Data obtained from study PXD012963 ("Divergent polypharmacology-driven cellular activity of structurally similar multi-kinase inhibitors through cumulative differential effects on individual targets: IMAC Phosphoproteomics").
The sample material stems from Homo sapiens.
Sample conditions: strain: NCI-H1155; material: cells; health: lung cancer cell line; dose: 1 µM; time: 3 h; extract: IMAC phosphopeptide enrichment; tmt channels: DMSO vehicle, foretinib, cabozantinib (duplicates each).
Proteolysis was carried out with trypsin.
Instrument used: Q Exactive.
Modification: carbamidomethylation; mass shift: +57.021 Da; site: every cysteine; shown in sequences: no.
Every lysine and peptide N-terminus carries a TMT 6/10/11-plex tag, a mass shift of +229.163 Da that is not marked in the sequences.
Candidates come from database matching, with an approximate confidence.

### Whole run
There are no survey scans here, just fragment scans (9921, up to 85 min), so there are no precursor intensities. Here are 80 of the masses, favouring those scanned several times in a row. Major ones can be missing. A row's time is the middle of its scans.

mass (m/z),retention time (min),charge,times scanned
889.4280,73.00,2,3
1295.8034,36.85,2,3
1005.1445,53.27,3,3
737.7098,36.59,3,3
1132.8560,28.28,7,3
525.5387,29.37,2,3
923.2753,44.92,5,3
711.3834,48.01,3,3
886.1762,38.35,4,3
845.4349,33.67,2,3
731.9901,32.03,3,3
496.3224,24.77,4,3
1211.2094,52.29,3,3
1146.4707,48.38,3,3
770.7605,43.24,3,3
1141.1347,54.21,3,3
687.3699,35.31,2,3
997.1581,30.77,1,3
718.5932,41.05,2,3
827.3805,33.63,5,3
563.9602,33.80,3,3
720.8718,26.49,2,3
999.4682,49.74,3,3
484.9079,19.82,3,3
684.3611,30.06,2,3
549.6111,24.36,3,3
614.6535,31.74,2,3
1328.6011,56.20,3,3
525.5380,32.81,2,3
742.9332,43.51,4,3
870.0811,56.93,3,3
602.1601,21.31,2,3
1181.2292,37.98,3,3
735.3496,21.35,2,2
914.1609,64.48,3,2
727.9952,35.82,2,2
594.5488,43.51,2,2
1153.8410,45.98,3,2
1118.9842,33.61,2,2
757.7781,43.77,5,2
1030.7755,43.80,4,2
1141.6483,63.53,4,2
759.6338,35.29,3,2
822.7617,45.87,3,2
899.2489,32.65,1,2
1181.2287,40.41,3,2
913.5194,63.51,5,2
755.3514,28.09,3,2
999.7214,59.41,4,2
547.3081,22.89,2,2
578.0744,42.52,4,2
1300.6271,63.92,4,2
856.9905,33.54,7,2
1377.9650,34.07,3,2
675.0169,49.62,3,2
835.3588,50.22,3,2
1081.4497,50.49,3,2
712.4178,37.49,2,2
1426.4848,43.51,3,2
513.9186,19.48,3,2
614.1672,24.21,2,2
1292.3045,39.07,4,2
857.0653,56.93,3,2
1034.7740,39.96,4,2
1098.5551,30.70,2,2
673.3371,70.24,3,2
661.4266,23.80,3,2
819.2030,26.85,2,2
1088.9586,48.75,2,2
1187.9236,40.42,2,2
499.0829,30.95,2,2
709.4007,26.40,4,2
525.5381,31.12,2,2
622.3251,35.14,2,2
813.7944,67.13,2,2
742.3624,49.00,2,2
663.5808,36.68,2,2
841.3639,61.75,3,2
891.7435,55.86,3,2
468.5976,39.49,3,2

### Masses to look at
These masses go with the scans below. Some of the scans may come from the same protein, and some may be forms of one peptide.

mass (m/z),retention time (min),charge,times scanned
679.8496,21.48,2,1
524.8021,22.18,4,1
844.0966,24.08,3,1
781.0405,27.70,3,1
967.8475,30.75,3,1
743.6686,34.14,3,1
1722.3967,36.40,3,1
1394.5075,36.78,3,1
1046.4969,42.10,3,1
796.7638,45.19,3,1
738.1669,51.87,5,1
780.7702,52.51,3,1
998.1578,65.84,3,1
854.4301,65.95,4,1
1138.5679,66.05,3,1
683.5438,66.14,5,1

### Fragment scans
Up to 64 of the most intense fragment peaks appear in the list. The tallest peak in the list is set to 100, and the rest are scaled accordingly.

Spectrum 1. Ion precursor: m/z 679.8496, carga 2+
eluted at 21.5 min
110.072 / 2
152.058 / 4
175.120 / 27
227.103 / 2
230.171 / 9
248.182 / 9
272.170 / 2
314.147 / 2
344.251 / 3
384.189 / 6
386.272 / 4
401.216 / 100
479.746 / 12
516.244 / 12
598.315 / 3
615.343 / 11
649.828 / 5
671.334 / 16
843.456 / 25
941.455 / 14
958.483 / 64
Labelled peaks:
175.120	y1 +R
401.216	y3 +PE
516.244	y4 +D
386.272	b1 +R
615.343	b3 +ND
843.456	b5 +LD
958.483	b6 +D
479.746	b6²⁺
384.189	y3-NH3
598.315	b3-NH3
941.455	b6-NH3
671.334	p-NH3²⁺
227.103	internal PE
230.171	cleaved tag
Candidate: RNDLDDPER (prob. 0.99)
From: Splicing factor 3B subunit 3 (SF3B3, Q15393)

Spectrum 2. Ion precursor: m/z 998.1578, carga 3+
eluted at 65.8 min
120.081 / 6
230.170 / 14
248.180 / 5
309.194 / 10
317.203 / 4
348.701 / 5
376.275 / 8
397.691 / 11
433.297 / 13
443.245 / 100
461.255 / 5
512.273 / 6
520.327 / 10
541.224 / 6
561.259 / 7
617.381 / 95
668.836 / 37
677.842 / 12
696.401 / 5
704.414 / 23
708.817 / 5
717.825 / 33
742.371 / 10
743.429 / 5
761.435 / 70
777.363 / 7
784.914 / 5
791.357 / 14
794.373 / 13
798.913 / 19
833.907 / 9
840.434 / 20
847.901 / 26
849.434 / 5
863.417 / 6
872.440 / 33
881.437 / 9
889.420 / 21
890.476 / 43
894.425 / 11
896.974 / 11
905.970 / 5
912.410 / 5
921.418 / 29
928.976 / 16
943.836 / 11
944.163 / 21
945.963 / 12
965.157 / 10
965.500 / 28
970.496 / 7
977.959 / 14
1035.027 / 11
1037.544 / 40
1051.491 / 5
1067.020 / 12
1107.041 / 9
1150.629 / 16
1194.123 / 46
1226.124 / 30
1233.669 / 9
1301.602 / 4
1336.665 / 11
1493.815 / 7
Labelled peaks:
376.275	y1 +K
433.297	y2 +G
520.327	y3 +S
617.381	y4 +P
309.194	y4²⁺
704.414	y5 +S
761.435	y6 +G
890.476	y7 +E
1037.544	y8 +F
1150.629	y9 +L
1226.124	y20²⁺
317.203	b1 +S
541.224	b3 +GS[Phospho]
794.373	b5 +PR
397.691	b5²⁺
561.259	b8²⁺ +PTE
717.825	b11²⁺ +PTD
791.357	b12²⁺ +F
847.901	b13²⁺ +L
921.418	b14²⁺ +M[Oxidation]
977.959	b15²⁺ +L
1051.491	b16²⁺ +F
743.429	y6-H2O
1233.669	y10-CH4SO
1493.815	y12-CH4SO
1194.123	y20-CH4SO²⁺
443.245	b3-H3PO4
696.401	b5-H3PO4
348.701	b5-H3PO4²⁺
512.273	b8-H3PO4²⁺
1301.602	b10-H2O
1336.665	b11-H3PO4
668.836	b11-H3PO4²⁺
708.817	b11-H2O²⁺
742.371	b12-H3PO4²⁺
798.913	b13-H3PO4²⁺
912.410	b14-H2O²⁺
928.976	b15-H3PO4²⁺
1067.020	b17-H3PO4²⁺
965.157	p-H3PO4³⁺
120.081	Imm-F
230.170	cleaved tag
965.500	p-H3PO4³⁺ 13C
Candidate: SGS[Phospho]PRPTEPTDFLM[Oxidation]LFEGSPSGK at M+1 (prob. 0.98)
From: Centrosomal protein of 131 kDa (CEP131, Q9UPN4)

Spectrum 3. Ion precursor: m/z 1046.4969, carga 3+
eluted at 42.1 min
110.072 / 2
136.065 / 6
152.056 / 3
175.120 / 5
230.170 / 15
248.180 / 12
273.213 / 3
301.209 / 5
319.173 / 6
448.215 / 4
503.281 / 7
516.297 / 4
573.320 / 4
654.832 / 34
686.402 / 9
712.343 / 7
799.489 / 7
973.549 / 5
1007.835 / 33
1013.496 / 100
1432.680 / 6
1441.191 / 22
Labelled peaks:
175.120	y1 +R
319.173	y3 +GS
448.215	y4 +E
503.281	y7²⁺ +AKE
654.832	y10²⁺ +SSE
712.343	y11²⁺ +D
301.209	b1 +A
516.297	b3 +SQ
573.320	b4 +G
686.402	b5 +L
799.489	b6 +L
973.549	b8 +SS
273.213	a1
230.170	cleaved tag
Candidate: ASQGLLSSIENSES[Phospho]DSSEAKEEGSR at M+2 (prob. 0.40) or ASQGLLSSIENS[Phospho]ESDSSEAKEEGSR at M+2 (prob. 0.35) or ASQGLLSSIENSESDS[Phospho]SEAKEEGSR at M+2 (prob. 0.05) or ASQGLLSSIENSESDSS[Phospho]EAKEEGSR at M+2 (prob. 0.05)
Same sequence; the site is what is uncertain.
From: Telomere-associated protein RIF1 (RIF1, Q5UIP0)

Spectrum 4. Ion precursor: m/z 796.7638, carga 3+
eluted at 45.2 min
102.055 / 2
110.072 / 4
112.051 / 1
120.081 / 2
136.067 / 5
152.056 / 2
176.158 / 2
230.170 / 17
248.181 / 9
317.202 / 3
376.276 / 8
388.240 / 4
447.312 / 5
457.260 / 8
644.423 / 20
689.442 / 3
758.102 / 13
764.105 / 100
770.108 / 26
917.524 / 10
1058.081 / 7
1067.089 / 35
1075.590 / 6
Labelled peaks:
376.276	y1 +K
447.312	y2 +A
689.442	y4 +EI
644.423	y7²⁺ +QLK
917.524	y12²⁺
317.202	b1 +S
388.240	b2 +A
457.260	b3-H3PO4
764.105	p-H3PO4³⁺
102.055	Imm-E
230.170	cleaved tag
Candidate: SAS[Phospho]WGSTDQLKEIAK (prob. 0.95)
From: Protein FAM117B (FAM117B, Q6P1L5)

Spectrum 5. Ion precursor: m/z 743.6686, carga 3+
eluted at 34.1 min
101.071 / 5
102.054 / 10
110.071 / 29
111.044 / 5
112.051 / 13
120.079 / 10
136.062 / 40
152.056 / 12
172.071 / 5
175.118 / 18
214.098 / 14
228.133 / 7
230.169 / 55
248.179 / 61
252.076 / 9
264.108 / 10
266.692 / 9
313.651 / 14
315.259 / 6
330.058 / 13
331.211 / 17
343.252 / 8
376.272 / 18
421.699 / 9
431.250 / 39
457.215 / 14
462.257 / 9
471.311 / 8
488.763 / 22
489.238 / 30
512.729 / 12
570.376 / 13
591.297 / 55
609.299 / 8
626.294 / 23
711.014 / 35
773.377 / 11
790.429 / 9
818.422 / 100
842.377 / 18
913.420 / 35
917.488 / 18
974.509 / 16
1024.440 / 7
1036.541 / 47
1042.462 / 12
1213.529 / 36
Labelled peaks:
175.118	y1 +R
489.238	y4 +GQE
626.294	y5 +H
313.651	y5²⁺
331.211	b1 +T
462.257	b2 +M
591.297	b3 +E
818.422	b5 +LN
917.488	b6 +V
974.509	b7 +G
842.377	y7-H3PO4
421.699	y7-H3PO4²⁺
913.420	y8-H3PO4
457.215	y8-H3PO4²⁺
1042.462	y9-H3PO4
1213.529	y11-H3PO4
790.429	a5
172.071	internal GN
228.133	internal LN
101.071	Imm-Q
102.054	Imm-E
110.071	Imm-H
120.079	Imm-F
230.169	cleaved tag
Candidate: TMELNVGNEAS[Phospho]FHGQER at M+1 (prob. 0.99)
From: Telomere-associated protein RIF1 (RIF1, Q5UIP0)

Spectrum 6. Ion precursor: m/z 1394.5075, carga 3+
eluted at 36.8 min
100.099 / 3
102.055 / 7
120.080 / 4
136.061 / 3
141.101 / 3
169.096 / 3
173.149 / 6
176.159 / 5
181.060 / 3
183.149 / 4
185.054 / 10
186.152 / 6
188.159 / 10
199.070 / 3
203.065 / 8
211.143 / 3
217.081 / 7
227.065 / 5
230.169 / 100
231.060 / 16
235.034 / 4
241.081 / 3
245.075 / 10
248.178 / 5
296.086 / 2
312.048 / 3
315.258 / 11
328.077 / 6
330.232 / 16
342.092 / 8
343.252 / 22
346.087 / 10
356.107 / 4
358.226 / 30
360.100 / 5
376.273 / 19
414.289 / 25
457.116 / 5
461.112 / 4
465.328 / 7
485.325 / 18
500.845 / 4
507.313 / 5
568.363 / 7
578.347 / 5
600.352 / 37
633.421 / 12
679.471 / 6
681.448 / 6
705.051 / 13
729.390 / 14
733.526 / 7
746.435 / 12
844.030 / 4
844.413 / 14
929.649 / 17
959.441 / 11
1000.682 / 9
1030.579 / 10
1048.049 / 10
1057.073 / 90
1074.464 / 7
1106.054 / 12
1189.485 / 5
Labelled peaks:
376.273	y1 +K
343.252	b1 +L
414.289	b2 +A
485.325	b3 +A
600.352	b4 +D
729.390	b5 +E
844.413	b6 +D
959.441	b7 +D
1074.464	b8 +D
1189.485	b9 +D
315.258	a1
342.092	internal DED-H2O
346.087	internal DDD
360.100	internal DED
461.112	internal DDDD
102.055	Imm-E
120.080	Imm-F
230.169	cleaved tag
Candidate: LAADEDDDDDDEEDDDEDDDDDDFDDEEAEEK (prob. 0.90)
From: Nucleophosmin (NPM1, P06748)

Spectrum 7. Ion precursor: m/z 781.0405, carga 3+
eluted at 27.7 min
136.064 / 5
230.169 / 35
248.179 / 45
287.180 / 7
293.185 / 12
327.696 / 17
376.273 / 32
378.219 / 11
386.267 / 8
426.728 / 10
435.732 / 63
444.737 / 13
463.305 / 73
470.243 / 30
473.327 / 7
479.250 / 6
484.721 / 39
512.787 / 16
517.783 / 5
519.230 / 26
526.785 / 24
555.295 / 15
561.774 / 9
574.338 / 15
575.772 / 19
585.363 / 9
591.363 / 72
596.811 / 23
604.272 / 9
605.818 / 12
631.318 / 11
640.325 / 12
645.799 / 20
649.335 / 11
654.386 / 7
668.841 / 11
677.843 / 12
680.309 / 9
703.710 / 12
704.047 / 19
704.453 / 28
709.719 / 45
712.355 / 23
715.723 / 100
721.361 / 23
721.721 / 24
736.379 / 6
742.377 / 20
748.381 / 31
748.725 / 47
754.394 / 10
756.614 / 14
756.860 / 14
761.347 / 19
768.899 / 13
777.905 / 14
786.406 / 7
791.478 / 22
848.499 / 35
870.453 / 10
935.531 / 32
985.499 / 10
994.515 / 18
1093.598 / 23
Labelled peaks:
376.273	y1 +K
463.305	y2 +S
591.363	y3 +Q
704.453	y4 +L
791.478	y5 +S
848.499	y6 +G
935.531	y7 +S
1093.598	y9 +GT
386.267	b1 +R
585.363	b3 +AQ
293.185	b3²⁺
484.721	b6²⁺ +S[Phospho]TD
574.338	y3-NH3
287.180	y3-H2O²⁺
654.386	b4-H3PO4
327.696	b4-H3PO4²⁺
378.219	b5-H3PO4²⁺
870.453	b6-H3PO4
435.732	b6-H3PO4²⁺
519.230	b7-H3PO4²⁺
575.772	b8-H3PO4²⁺
748.381	p-H3PO4³⁺
230.169	cleaved tag
Candidate: RAQS[Phospho]TDS[Phospho]LGTSGSLQSK (prob. 0.95)
From: Rab GTPase-binding effector protein 1 (RABEP1, Q15276)

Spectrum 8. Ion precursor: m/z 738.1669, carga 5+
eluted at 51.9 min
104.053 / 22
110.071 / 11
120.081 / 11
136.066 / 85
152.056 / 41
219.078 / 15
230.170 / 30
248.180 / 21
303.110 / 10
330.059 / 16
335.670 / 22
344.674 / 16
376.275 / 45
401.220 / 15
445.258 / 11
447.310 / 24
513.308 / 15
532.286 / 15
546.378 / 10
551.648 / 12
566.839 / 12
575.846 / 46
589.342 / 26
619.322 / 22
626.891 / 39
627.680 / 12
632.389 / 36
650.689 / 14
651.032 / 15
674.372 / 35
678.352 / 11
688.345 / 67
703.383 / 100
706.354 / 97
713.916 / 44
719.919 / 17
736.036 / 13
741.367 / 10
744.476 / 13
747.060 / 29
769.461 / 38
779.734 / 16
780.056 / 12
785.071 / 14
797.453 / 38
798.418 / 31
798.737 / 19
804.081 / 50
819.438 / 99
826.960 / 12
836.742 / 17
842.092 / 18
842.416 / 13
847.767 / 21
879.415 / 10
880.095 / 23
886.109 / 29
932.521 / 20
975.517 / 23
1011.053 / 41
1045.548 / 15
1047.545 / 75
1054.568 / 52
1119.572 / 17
Labelled peaks:
376.275	y1 +K
626.891	y6²⁺
719.919	y8²⁺ +AD
769.461	y9²⁺ +V
513.308	y9³⁺
826.960	y10²⁺ +D
551.648	y10³⁺
589.342	y11³⁺ +L
627.680	y12³⁺ +D
736.036	y15³⁺ +SAS[Phospho]
836.742	y18³⁺ +GNM
445.258	b2 +SQ
532.286	b3 +S
619.322	b4 +S
706.354	b5 +S
819.438	b6 +L
932.521	b7 +L
1047.545	b8 +D
1011.053	y14-H3PO4²⁺
1054.568	y15-H3PO4²⁺
688.345	b5-H2O
219.078	internal MS
303.110	internal MGN
104.053	Imm-M
120.081	Imm-F
230.170	cleaved tag
Candidate: SQSSSLLDMGNMSAS[Phospho]DLDVADRTKFDK at M+1 (prob. 0.90) or SQSSSLLDMGNMS[Phospho]ASDLDVADRTKFDK at M+1 (prob. 0.10)
Same sequence; the site is what is uncertain.
From: Exocyst complex component 1 (EXOC1, Q9NV70)

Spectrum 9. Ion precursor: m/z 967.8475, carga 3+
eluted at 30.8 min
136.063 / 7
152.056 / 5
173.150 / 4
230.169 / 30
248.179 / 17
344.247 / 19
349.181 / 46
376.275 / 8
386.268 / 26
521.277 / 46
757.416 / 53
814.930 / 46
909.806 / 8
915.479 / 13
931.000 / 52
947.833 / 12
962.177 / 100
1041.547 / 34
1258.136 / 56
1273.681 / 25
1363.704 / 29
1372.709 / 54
Labelled peaks:
349.181	y3 +SSR
1041.547	y7
521.277	y7²⁺
757.416	y9²⁺ +KD
814.930	y10²⁺ +D
386.268	b1 +R
1273.681	b9
931.000	b12²⁺ +DKD
962.177	p-NH3³⁺
230.169	cleaved tag
Candidate: RPLLAFACDDKDGKYDSSR (prob. 0.90)
From: THO complex subunit 3 (THOC3, Q96J01)

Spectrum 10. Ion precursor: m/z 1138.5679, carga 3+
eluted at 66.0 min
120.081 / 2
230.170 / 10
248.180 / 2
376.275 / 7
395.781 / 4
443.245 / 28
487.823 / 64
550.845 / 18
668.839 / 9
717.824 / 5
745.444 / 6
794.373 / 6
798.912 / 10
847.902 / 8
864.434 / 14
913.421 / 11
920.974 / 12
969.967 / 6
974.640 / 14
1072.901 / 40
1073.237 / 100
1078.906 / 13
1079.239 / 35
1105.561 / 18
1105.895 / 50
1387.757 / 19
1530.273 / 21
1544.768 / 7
Labelled peaks:
376.275	y1 +K
395.781	y3²⁺ +GK
974.640	y5 +PS
487.823	y5²⁺
794.373	b5
717.824	b11²⁺
847.902	b13²⁺ +FL
913.421	b14²⁺ +M
969.967	b15²⁺ +L
550.845	y7-H3PO4²⁺
745.444	y10-H3PO4²⁺
1387.757	y21-H3PO4²⁺
443.245	b3-H3PO4
668.839	b11-H3PO4²⁺
798.912	b13-H3PO4²⁺
864.434	b14-H3PO4²⁺
920.974	b15-H3PO4²⁺
120.081	Imm-F
230.170	cleaved tag
Candidate: SGS[Phospho]PRPTEPTDFLMLFEGS[Phospho]PSGKK at M+1 (prob. 0.80) or S[Phospho]GSPRPTEPTDFLMLFEGS[Phospho]PSGKK at M+1 (prob. 0.10)
Same sequence; the site is what is uncertain.
From: Centrosomal protein of 131 kDa (CEP131, Q9UPN4)

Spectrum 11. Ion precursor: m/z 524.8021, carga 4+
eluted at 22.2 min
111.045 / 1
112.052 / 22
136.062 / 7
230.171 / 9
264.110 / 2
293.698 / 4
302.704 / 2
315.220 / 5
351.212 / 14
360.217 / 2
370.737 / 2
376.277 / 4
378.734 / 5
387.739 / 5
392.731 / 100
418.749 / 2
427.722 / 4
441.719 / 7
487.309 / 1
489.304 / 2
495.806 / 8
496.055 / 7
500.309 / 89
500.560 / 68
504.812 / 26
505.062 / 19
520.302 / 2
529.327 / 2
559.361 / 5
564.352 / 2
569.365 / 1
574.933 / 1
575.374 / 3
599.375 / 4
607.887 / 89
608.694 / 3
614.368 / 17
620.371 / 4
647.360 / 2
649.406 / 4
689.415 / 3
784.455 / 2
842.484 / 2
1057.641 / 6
Labelled peaks:
376.277	y1 +K
575.374	y3 +AQ
689.415	y4 +N
559.361	y6²⁺ +AK
607.887	y7²⁺ +P
293.698	b3²⁺ +SIR
351.212	b4²⁺ +D
441.719	b5²⁺ +T[Phospho]
487.309	y2-NH3
599.375	y7-NH3²⁺
649.406	y8-H3PO4²⁺
569.365	b3-NH3
784.455	b5-H3PO4
392.731	b5-H3PO4²⁺
500.309	p-H3PO4⁴⁺
520.302	p-H2O⁴⁺
230.171	cleaved tag
500.560	p-H3PO4⁴⁺ 13C
Candidate: SIRDT[Phospho]PAKNAQK (prob. 0.99)
From: Nucleophosmin (NPM1, P06748)

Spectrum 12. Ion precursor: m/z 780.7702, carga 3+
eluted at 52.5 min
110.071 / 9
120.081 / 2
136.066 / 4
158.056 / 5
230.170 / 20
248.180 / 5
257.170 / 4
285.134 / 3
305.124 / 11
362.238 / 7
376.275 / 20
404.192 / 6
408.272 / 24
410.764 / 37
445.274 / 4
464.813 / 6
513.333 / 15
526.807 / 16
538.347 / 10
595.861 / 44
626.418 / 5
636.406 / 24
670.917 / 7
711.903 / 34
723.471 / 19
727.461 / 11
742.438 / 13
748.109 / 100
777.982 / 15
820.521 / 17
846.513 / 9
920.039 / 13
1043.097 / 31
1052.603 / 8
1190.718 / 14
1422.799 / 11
Labelled peaks:
376.275	y1 +K
513.333	y2 +H
257.170	y2²⁺
626.418	y3 +L
723.471	y4 +P
362.238	y4²⁺
820.521	y5 +P
410.764	y5²⁺
408.272	b3²⁺ +LKD
464.813	b4²⁺ +L
538.347	b5²⁺ +F
1190.718	b6 +D
595.861	b6²⁺
445.274	y6-H3PO4²⁺
1052.603	y7-H3PO4
526.807	y7-H3PO4²⁺
1422.799	b8-H3PO4
711.903	b8-H3PO4²⁺
748.109	p-H3PO4³⁺
110.071	Imm-H
120.081	Imm-F
230.170	cleaved tag
Candidate: LKDLFDYS[Phospho]PPLHK (prob. 0.99)
From: Bcl-2-associated transcription factor 1 (BCLAF1, Q9NYF8)

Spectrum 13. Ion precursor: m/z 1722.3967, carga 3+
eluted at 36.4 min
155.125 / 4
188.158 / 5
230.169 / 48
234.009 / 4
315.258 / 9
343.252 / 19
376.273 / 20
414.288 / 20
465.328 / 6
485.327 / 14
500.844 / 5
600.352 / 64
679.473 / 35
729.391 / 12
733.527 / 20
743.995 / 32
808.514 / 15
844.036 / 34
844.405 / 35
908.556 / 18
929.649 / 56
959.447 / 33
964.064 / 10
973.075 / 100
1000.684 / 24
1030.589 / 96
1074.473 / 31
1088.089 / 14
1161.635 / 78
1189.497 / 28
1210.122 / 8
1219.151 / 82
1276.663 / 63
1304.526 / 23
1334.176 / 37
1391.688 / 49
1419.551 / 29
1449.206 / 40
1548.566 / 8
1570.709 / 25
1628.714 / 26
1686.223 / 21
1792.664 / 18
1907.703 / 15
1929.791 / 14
Labelled peaks:
376.273	y1 +K
733.527	y2 +K
929.649	y4 +PV
465.328	y4²⁺
1000.684	y5 +A
500.844	y5²⁺
679.473	y6²⁺ +K
743.995	y7²⁺ +E
808.514	y8²⁺ +E
844.036	y9²⁺ +A
908.556	y10²⁺ +E
973.075	y11²⁺ +E
1030.589	y12²⁺ +D
1161.635	y14²⁺ +FD
1219.151	y15²⁺ +D
1276.663	y16²⁺ +D
1334.176	y17²⁺ +D
1391.688	y18²⁺ +D
1449.206	y19²⁺ +D
343.252	b1 +L
414.288	b2 +A
485.327	b3 +A
600.352	b4 +D
729.391	b5 +E
959.447	b7 +DD
1074.473	b8 +D
1189.497	b9 +D
1304.526	b10 +D
1419.551	b11 +D
1792.664	b14 +EED
1907.703	b15 +D
964.064	y11-H2O²⁺
315.258	a1
230.169	cleaved tag
Candidate: LAADEDDDDDDEEDDDEDDDDDDFDDEEAEEKAPVKK at M+2 (prob. 0.99)
From: Nucleophosmin (NPM1, P06748)

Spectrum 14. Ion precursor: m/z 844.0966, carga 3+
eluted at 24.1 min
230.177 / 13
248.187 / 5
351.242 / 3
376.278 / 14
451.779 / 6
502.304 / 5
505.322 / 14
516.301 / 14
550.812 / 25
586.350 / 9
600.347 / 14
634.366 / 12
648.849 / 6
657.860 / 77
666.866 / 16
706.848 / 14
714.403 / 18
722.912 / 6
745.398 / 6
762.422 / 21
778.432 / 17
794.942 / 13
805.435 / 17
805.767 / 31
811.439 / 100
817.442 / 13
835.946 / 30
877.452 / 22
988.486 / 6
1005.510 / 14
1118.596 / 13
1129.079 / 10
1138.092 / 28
Labelled peaks:
376.278	y1 +K
505.322	y2 +E
634.366	y3 +E
762.422	y4 +Q
877.452	y5 +D
1005.510	y6 +Q
1118.596	y7 +I
351.242	b2²⁺ +NK
451.779	b4²⁺ +SN
516.301	b5²⁺ +E
706.848	b8²⁺ +S[Phospho]VD
745.398	y4-NH3
988.486	y6-NH3
550.812	b6-H3PO4²⁺
600.347	b7-H3PO4²⁺
657.860	b8-H3PO4²⁺
714.403	b9-H3PO4²⁺
778.432	b10-H3PO4²⁺
835.946	b11-H3PO4²⁺
811.439	p-H3PO4³⁺
Candidate: NKSNES[Phospho]VDIQDQEEK (prob. 0.99)
From: Telomere-associated protein RIF1 (RIF1, Q5UIP0)

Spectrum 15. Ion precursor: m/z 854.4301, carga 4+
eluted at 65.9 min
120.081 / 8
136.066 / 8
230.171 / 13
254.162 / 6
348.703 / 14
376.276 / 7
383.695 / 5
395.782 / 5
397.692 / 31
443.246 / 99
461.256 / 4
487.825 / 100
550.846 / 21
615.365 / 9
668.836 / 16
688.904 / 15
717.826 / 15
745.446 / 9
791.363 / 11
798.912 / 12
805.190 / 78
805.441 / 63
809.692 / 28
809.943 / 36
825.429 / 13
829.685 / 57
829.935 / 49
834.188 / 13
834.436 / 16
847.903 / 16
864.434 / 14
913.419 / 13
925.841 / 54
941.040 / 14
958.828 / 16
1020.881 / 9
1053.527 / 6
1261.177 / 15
Labelled peaks:
376.276	y1 +K
395.782	y3²⁺ +GK
487.825	y5²⁺ +PS
397.692	b5²⁺
717.826	b11²⁺
791.363	b12²⁺ +F
847.903	b13²⁺ +L
913.419	b14²⁺ +M
550.846	y7-H3PO4²⁺
615.365	y8-H3PO4²⁺
688.904	y9-H3PO4²⁺
745.446	y10-H3PO4²⁺
941.040	y13-H3PO4²⁺
1261.177	y19-H3PO4²⁺
348.703	b5-H3PO4²⁺
668.836	b11-H3PO4²⁺
798.912	b13-H3PO4²⁺
864.434	b14-H3PO4²⁺
254.162	internal PR
120.081	Imm-F
230.171	cleaved tag
Candidate: SGS[Phospho]PRPTEPTDFLMLFEGS[Phospho]PSGKK at M+2 (prob. 0.80) or S[Phospho]GSPRPTEPTDFLMLFEGS[Phospho]PSGKK at M+2 (prob. 0.10)
Same sequence; the site is what is uncertain.
From: Centrosomal protein of 131 kDa (CEP131, Q9UPN4)

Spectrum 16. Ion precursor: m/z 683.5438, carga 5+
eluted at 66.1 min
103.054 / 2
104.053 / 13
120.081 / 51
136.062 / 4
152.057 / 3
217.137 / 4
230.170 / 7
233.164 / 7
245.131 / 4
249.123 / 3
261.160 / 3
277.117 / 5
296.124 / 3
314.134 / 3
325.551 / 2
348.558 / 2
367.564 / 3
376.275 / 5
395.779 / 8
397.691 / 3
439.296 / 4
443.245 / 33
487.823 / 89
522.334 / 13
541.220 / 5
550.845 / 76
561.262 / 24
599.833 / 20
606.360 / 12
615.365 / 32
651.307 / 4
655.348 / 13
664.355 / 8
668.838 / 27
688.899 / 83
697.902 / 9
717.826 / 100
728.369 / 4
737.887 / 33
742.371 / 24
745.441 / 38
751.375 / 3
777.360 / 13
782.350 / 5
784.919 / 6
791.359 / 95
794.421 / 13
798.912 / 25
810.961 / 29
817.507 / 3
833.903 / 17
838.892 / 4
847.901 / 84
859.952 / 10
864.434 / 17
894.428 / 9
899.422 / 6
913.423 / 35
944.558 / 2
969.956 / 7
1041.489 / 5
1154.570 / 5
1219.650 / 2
Labelled peaks:
376.275	y1 +K
395.779	y3²⁺ +GK
439.296	y4²⁺ +S
487.823	y5²⁺ +P
325.551	y5³⁺
599.833	y7²⁺ +GS[Phospho]
664.355	y8²⁺ +E
737.887	y9²⁺ +F
859.952	y11²⁺ +ML
541.220	b3 +SGS[Phospho]
397.691	b5²⁺ +PR
561.262	b8²⁺ +PTE
717.826	b11²⁺ +PTD
791.359	b12²⁺ +F
847.901	b13²⁺ +L
913.423	b14²⁺ +M
969.956	b15²⁺ +L
522.334	y6-H3PO4²⁺
550.845	y7-H3PO4²⁺
615.365	y8-H3PO4²⁺
655.348	y8-H2O²⁺
688.899	y9-H3PO4²⁺
745.441	y10-H3PO4²⁺
810.961	y11-H3PO4²⁺
651.307	b10-H2O²⁺
668.838	b11-H3PO4²⁺
742.371	b12-H3PO4²⁺
782.350	b12-H2O²⁺
798.912	b13-H3PO4²⁺
838.892	b13-H2O²⁺
864.434	b14-H3PO4²⁺
217.137	internal LM-CO
233.164	internal FL-CO
245.131	internal LM
249.123	internal FE-CO
261.160	internal FL
277.117	internal FE
296.124	internal PTD-H2O
314.134	internal PTD
104.053	Imm-M
120.081	Imm-F
230.170	cleaved tag
Candidate: SGS[Phospho]PRPTEPTDFLMLFEGS[Phospho]PSGKK at M+1 (prob. 0.60) or S[Phospho]GSPRPTEPTDFLMLFEGS[Phospho]PSGKK at M+1 (prob. 0.35)
Same sequence; the site is what is uncertain.
From: Centrosomal protein of 131 kDa (CEP131, Q9UPN4)

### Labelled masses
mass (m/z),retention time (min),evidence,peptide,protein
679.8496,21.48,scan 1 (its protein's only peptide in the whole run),RNDLDDPER,SF3B3 (rests on one peptide)
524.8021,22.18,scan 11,SIRDT[Phospho]PAKNAQK,NPM1
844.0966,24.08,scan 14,NKSNES[Phospho]VDIQDQEEK,RIF1
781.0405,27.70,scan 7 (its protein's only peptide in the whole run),RAQS[Phospho]TDS[Phospho]LGTSGSLQSK,RABEP1 (rests on one peptide)
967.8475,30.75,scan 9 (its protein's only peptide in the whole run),RPLLAFACDDKDGKYDSSR,THOC3 (rests on one peptide)
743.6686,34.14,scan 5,TMELNVGNEAS[Phospho]FHGQER at M+1,RIF1
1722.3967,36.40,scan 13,LAADEDDDDDDEEDDDEDDDDDDFDDEEAEEKAPVKK at M+2,NPM1
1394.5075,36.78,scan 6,LAADEDDDDDDEEDDDEDDDDDDFDDEEAEEK,NPM1
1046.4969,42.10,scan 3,ASQGLLSSIENSES[Phospho]DSSEAKEEGSR at M+2 (site uncertain),RIF1
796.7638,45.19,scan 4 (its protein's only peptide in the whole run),SAS[Phospho]WGSTDQLKEIAK,FAM117B (rests on one peptide)
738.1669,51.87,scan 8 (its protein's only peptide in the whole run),SQSSSLLDMGNMSAS[Phospho]DLDVADRTKFDK at M+1 (site uncertain),EXOC1 (rests on one peptide)
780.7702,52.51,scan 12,LKDLFDYS[Phospho]PPLHK,BCLAF1
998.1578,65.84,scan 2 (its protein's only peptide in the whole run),SGS[Phospho]PRPTEPTDFLM[Oxidation]LFEGSPSGK at M+1,CEP131 (rests on one peptide)
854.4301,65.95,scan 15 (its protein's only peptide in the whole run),SGS[Phospho]PRPTEPTDFLMLFEGS[Phospho]PSGKK at M+2 (site uncertain),CEP131 (rests on one peptide)
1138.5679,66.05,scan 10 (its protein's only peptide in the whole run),SGS[Phospho]PRPTEPTDFLMLFEGS[Phospho]PSGKK at M+1 (site uncertain),CEP131 (rests on one peptide)
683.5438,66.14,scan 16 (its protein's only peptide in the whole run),SGS[Phospho]PRPTEPTDFLMLFEGS[Phospho]PSGKK at M+1 (site uncertain),CEP131 (rests on one peptide)

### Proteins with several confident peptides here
- Scans 2, 10, 15 and 16: 2 peptides of Centrosomal protein of 131 kDa (CEP131, Q9UPN4). These scans cover residues 87-110 of its 1083 residues.
- Scans 3, 5 and 14: 3 peptides of Telomere-associated protein RIF1 (RIF1, Q5UIP0). These scans cover residues 1541-1565, 1574-1588 and 1916-1932 of its 2472 residues.
- Scans 6, 11 and 13: 3 peptides of Nucleophosmin (NPM1, P06748). These scans cover residues 158-206 of its 294 residues.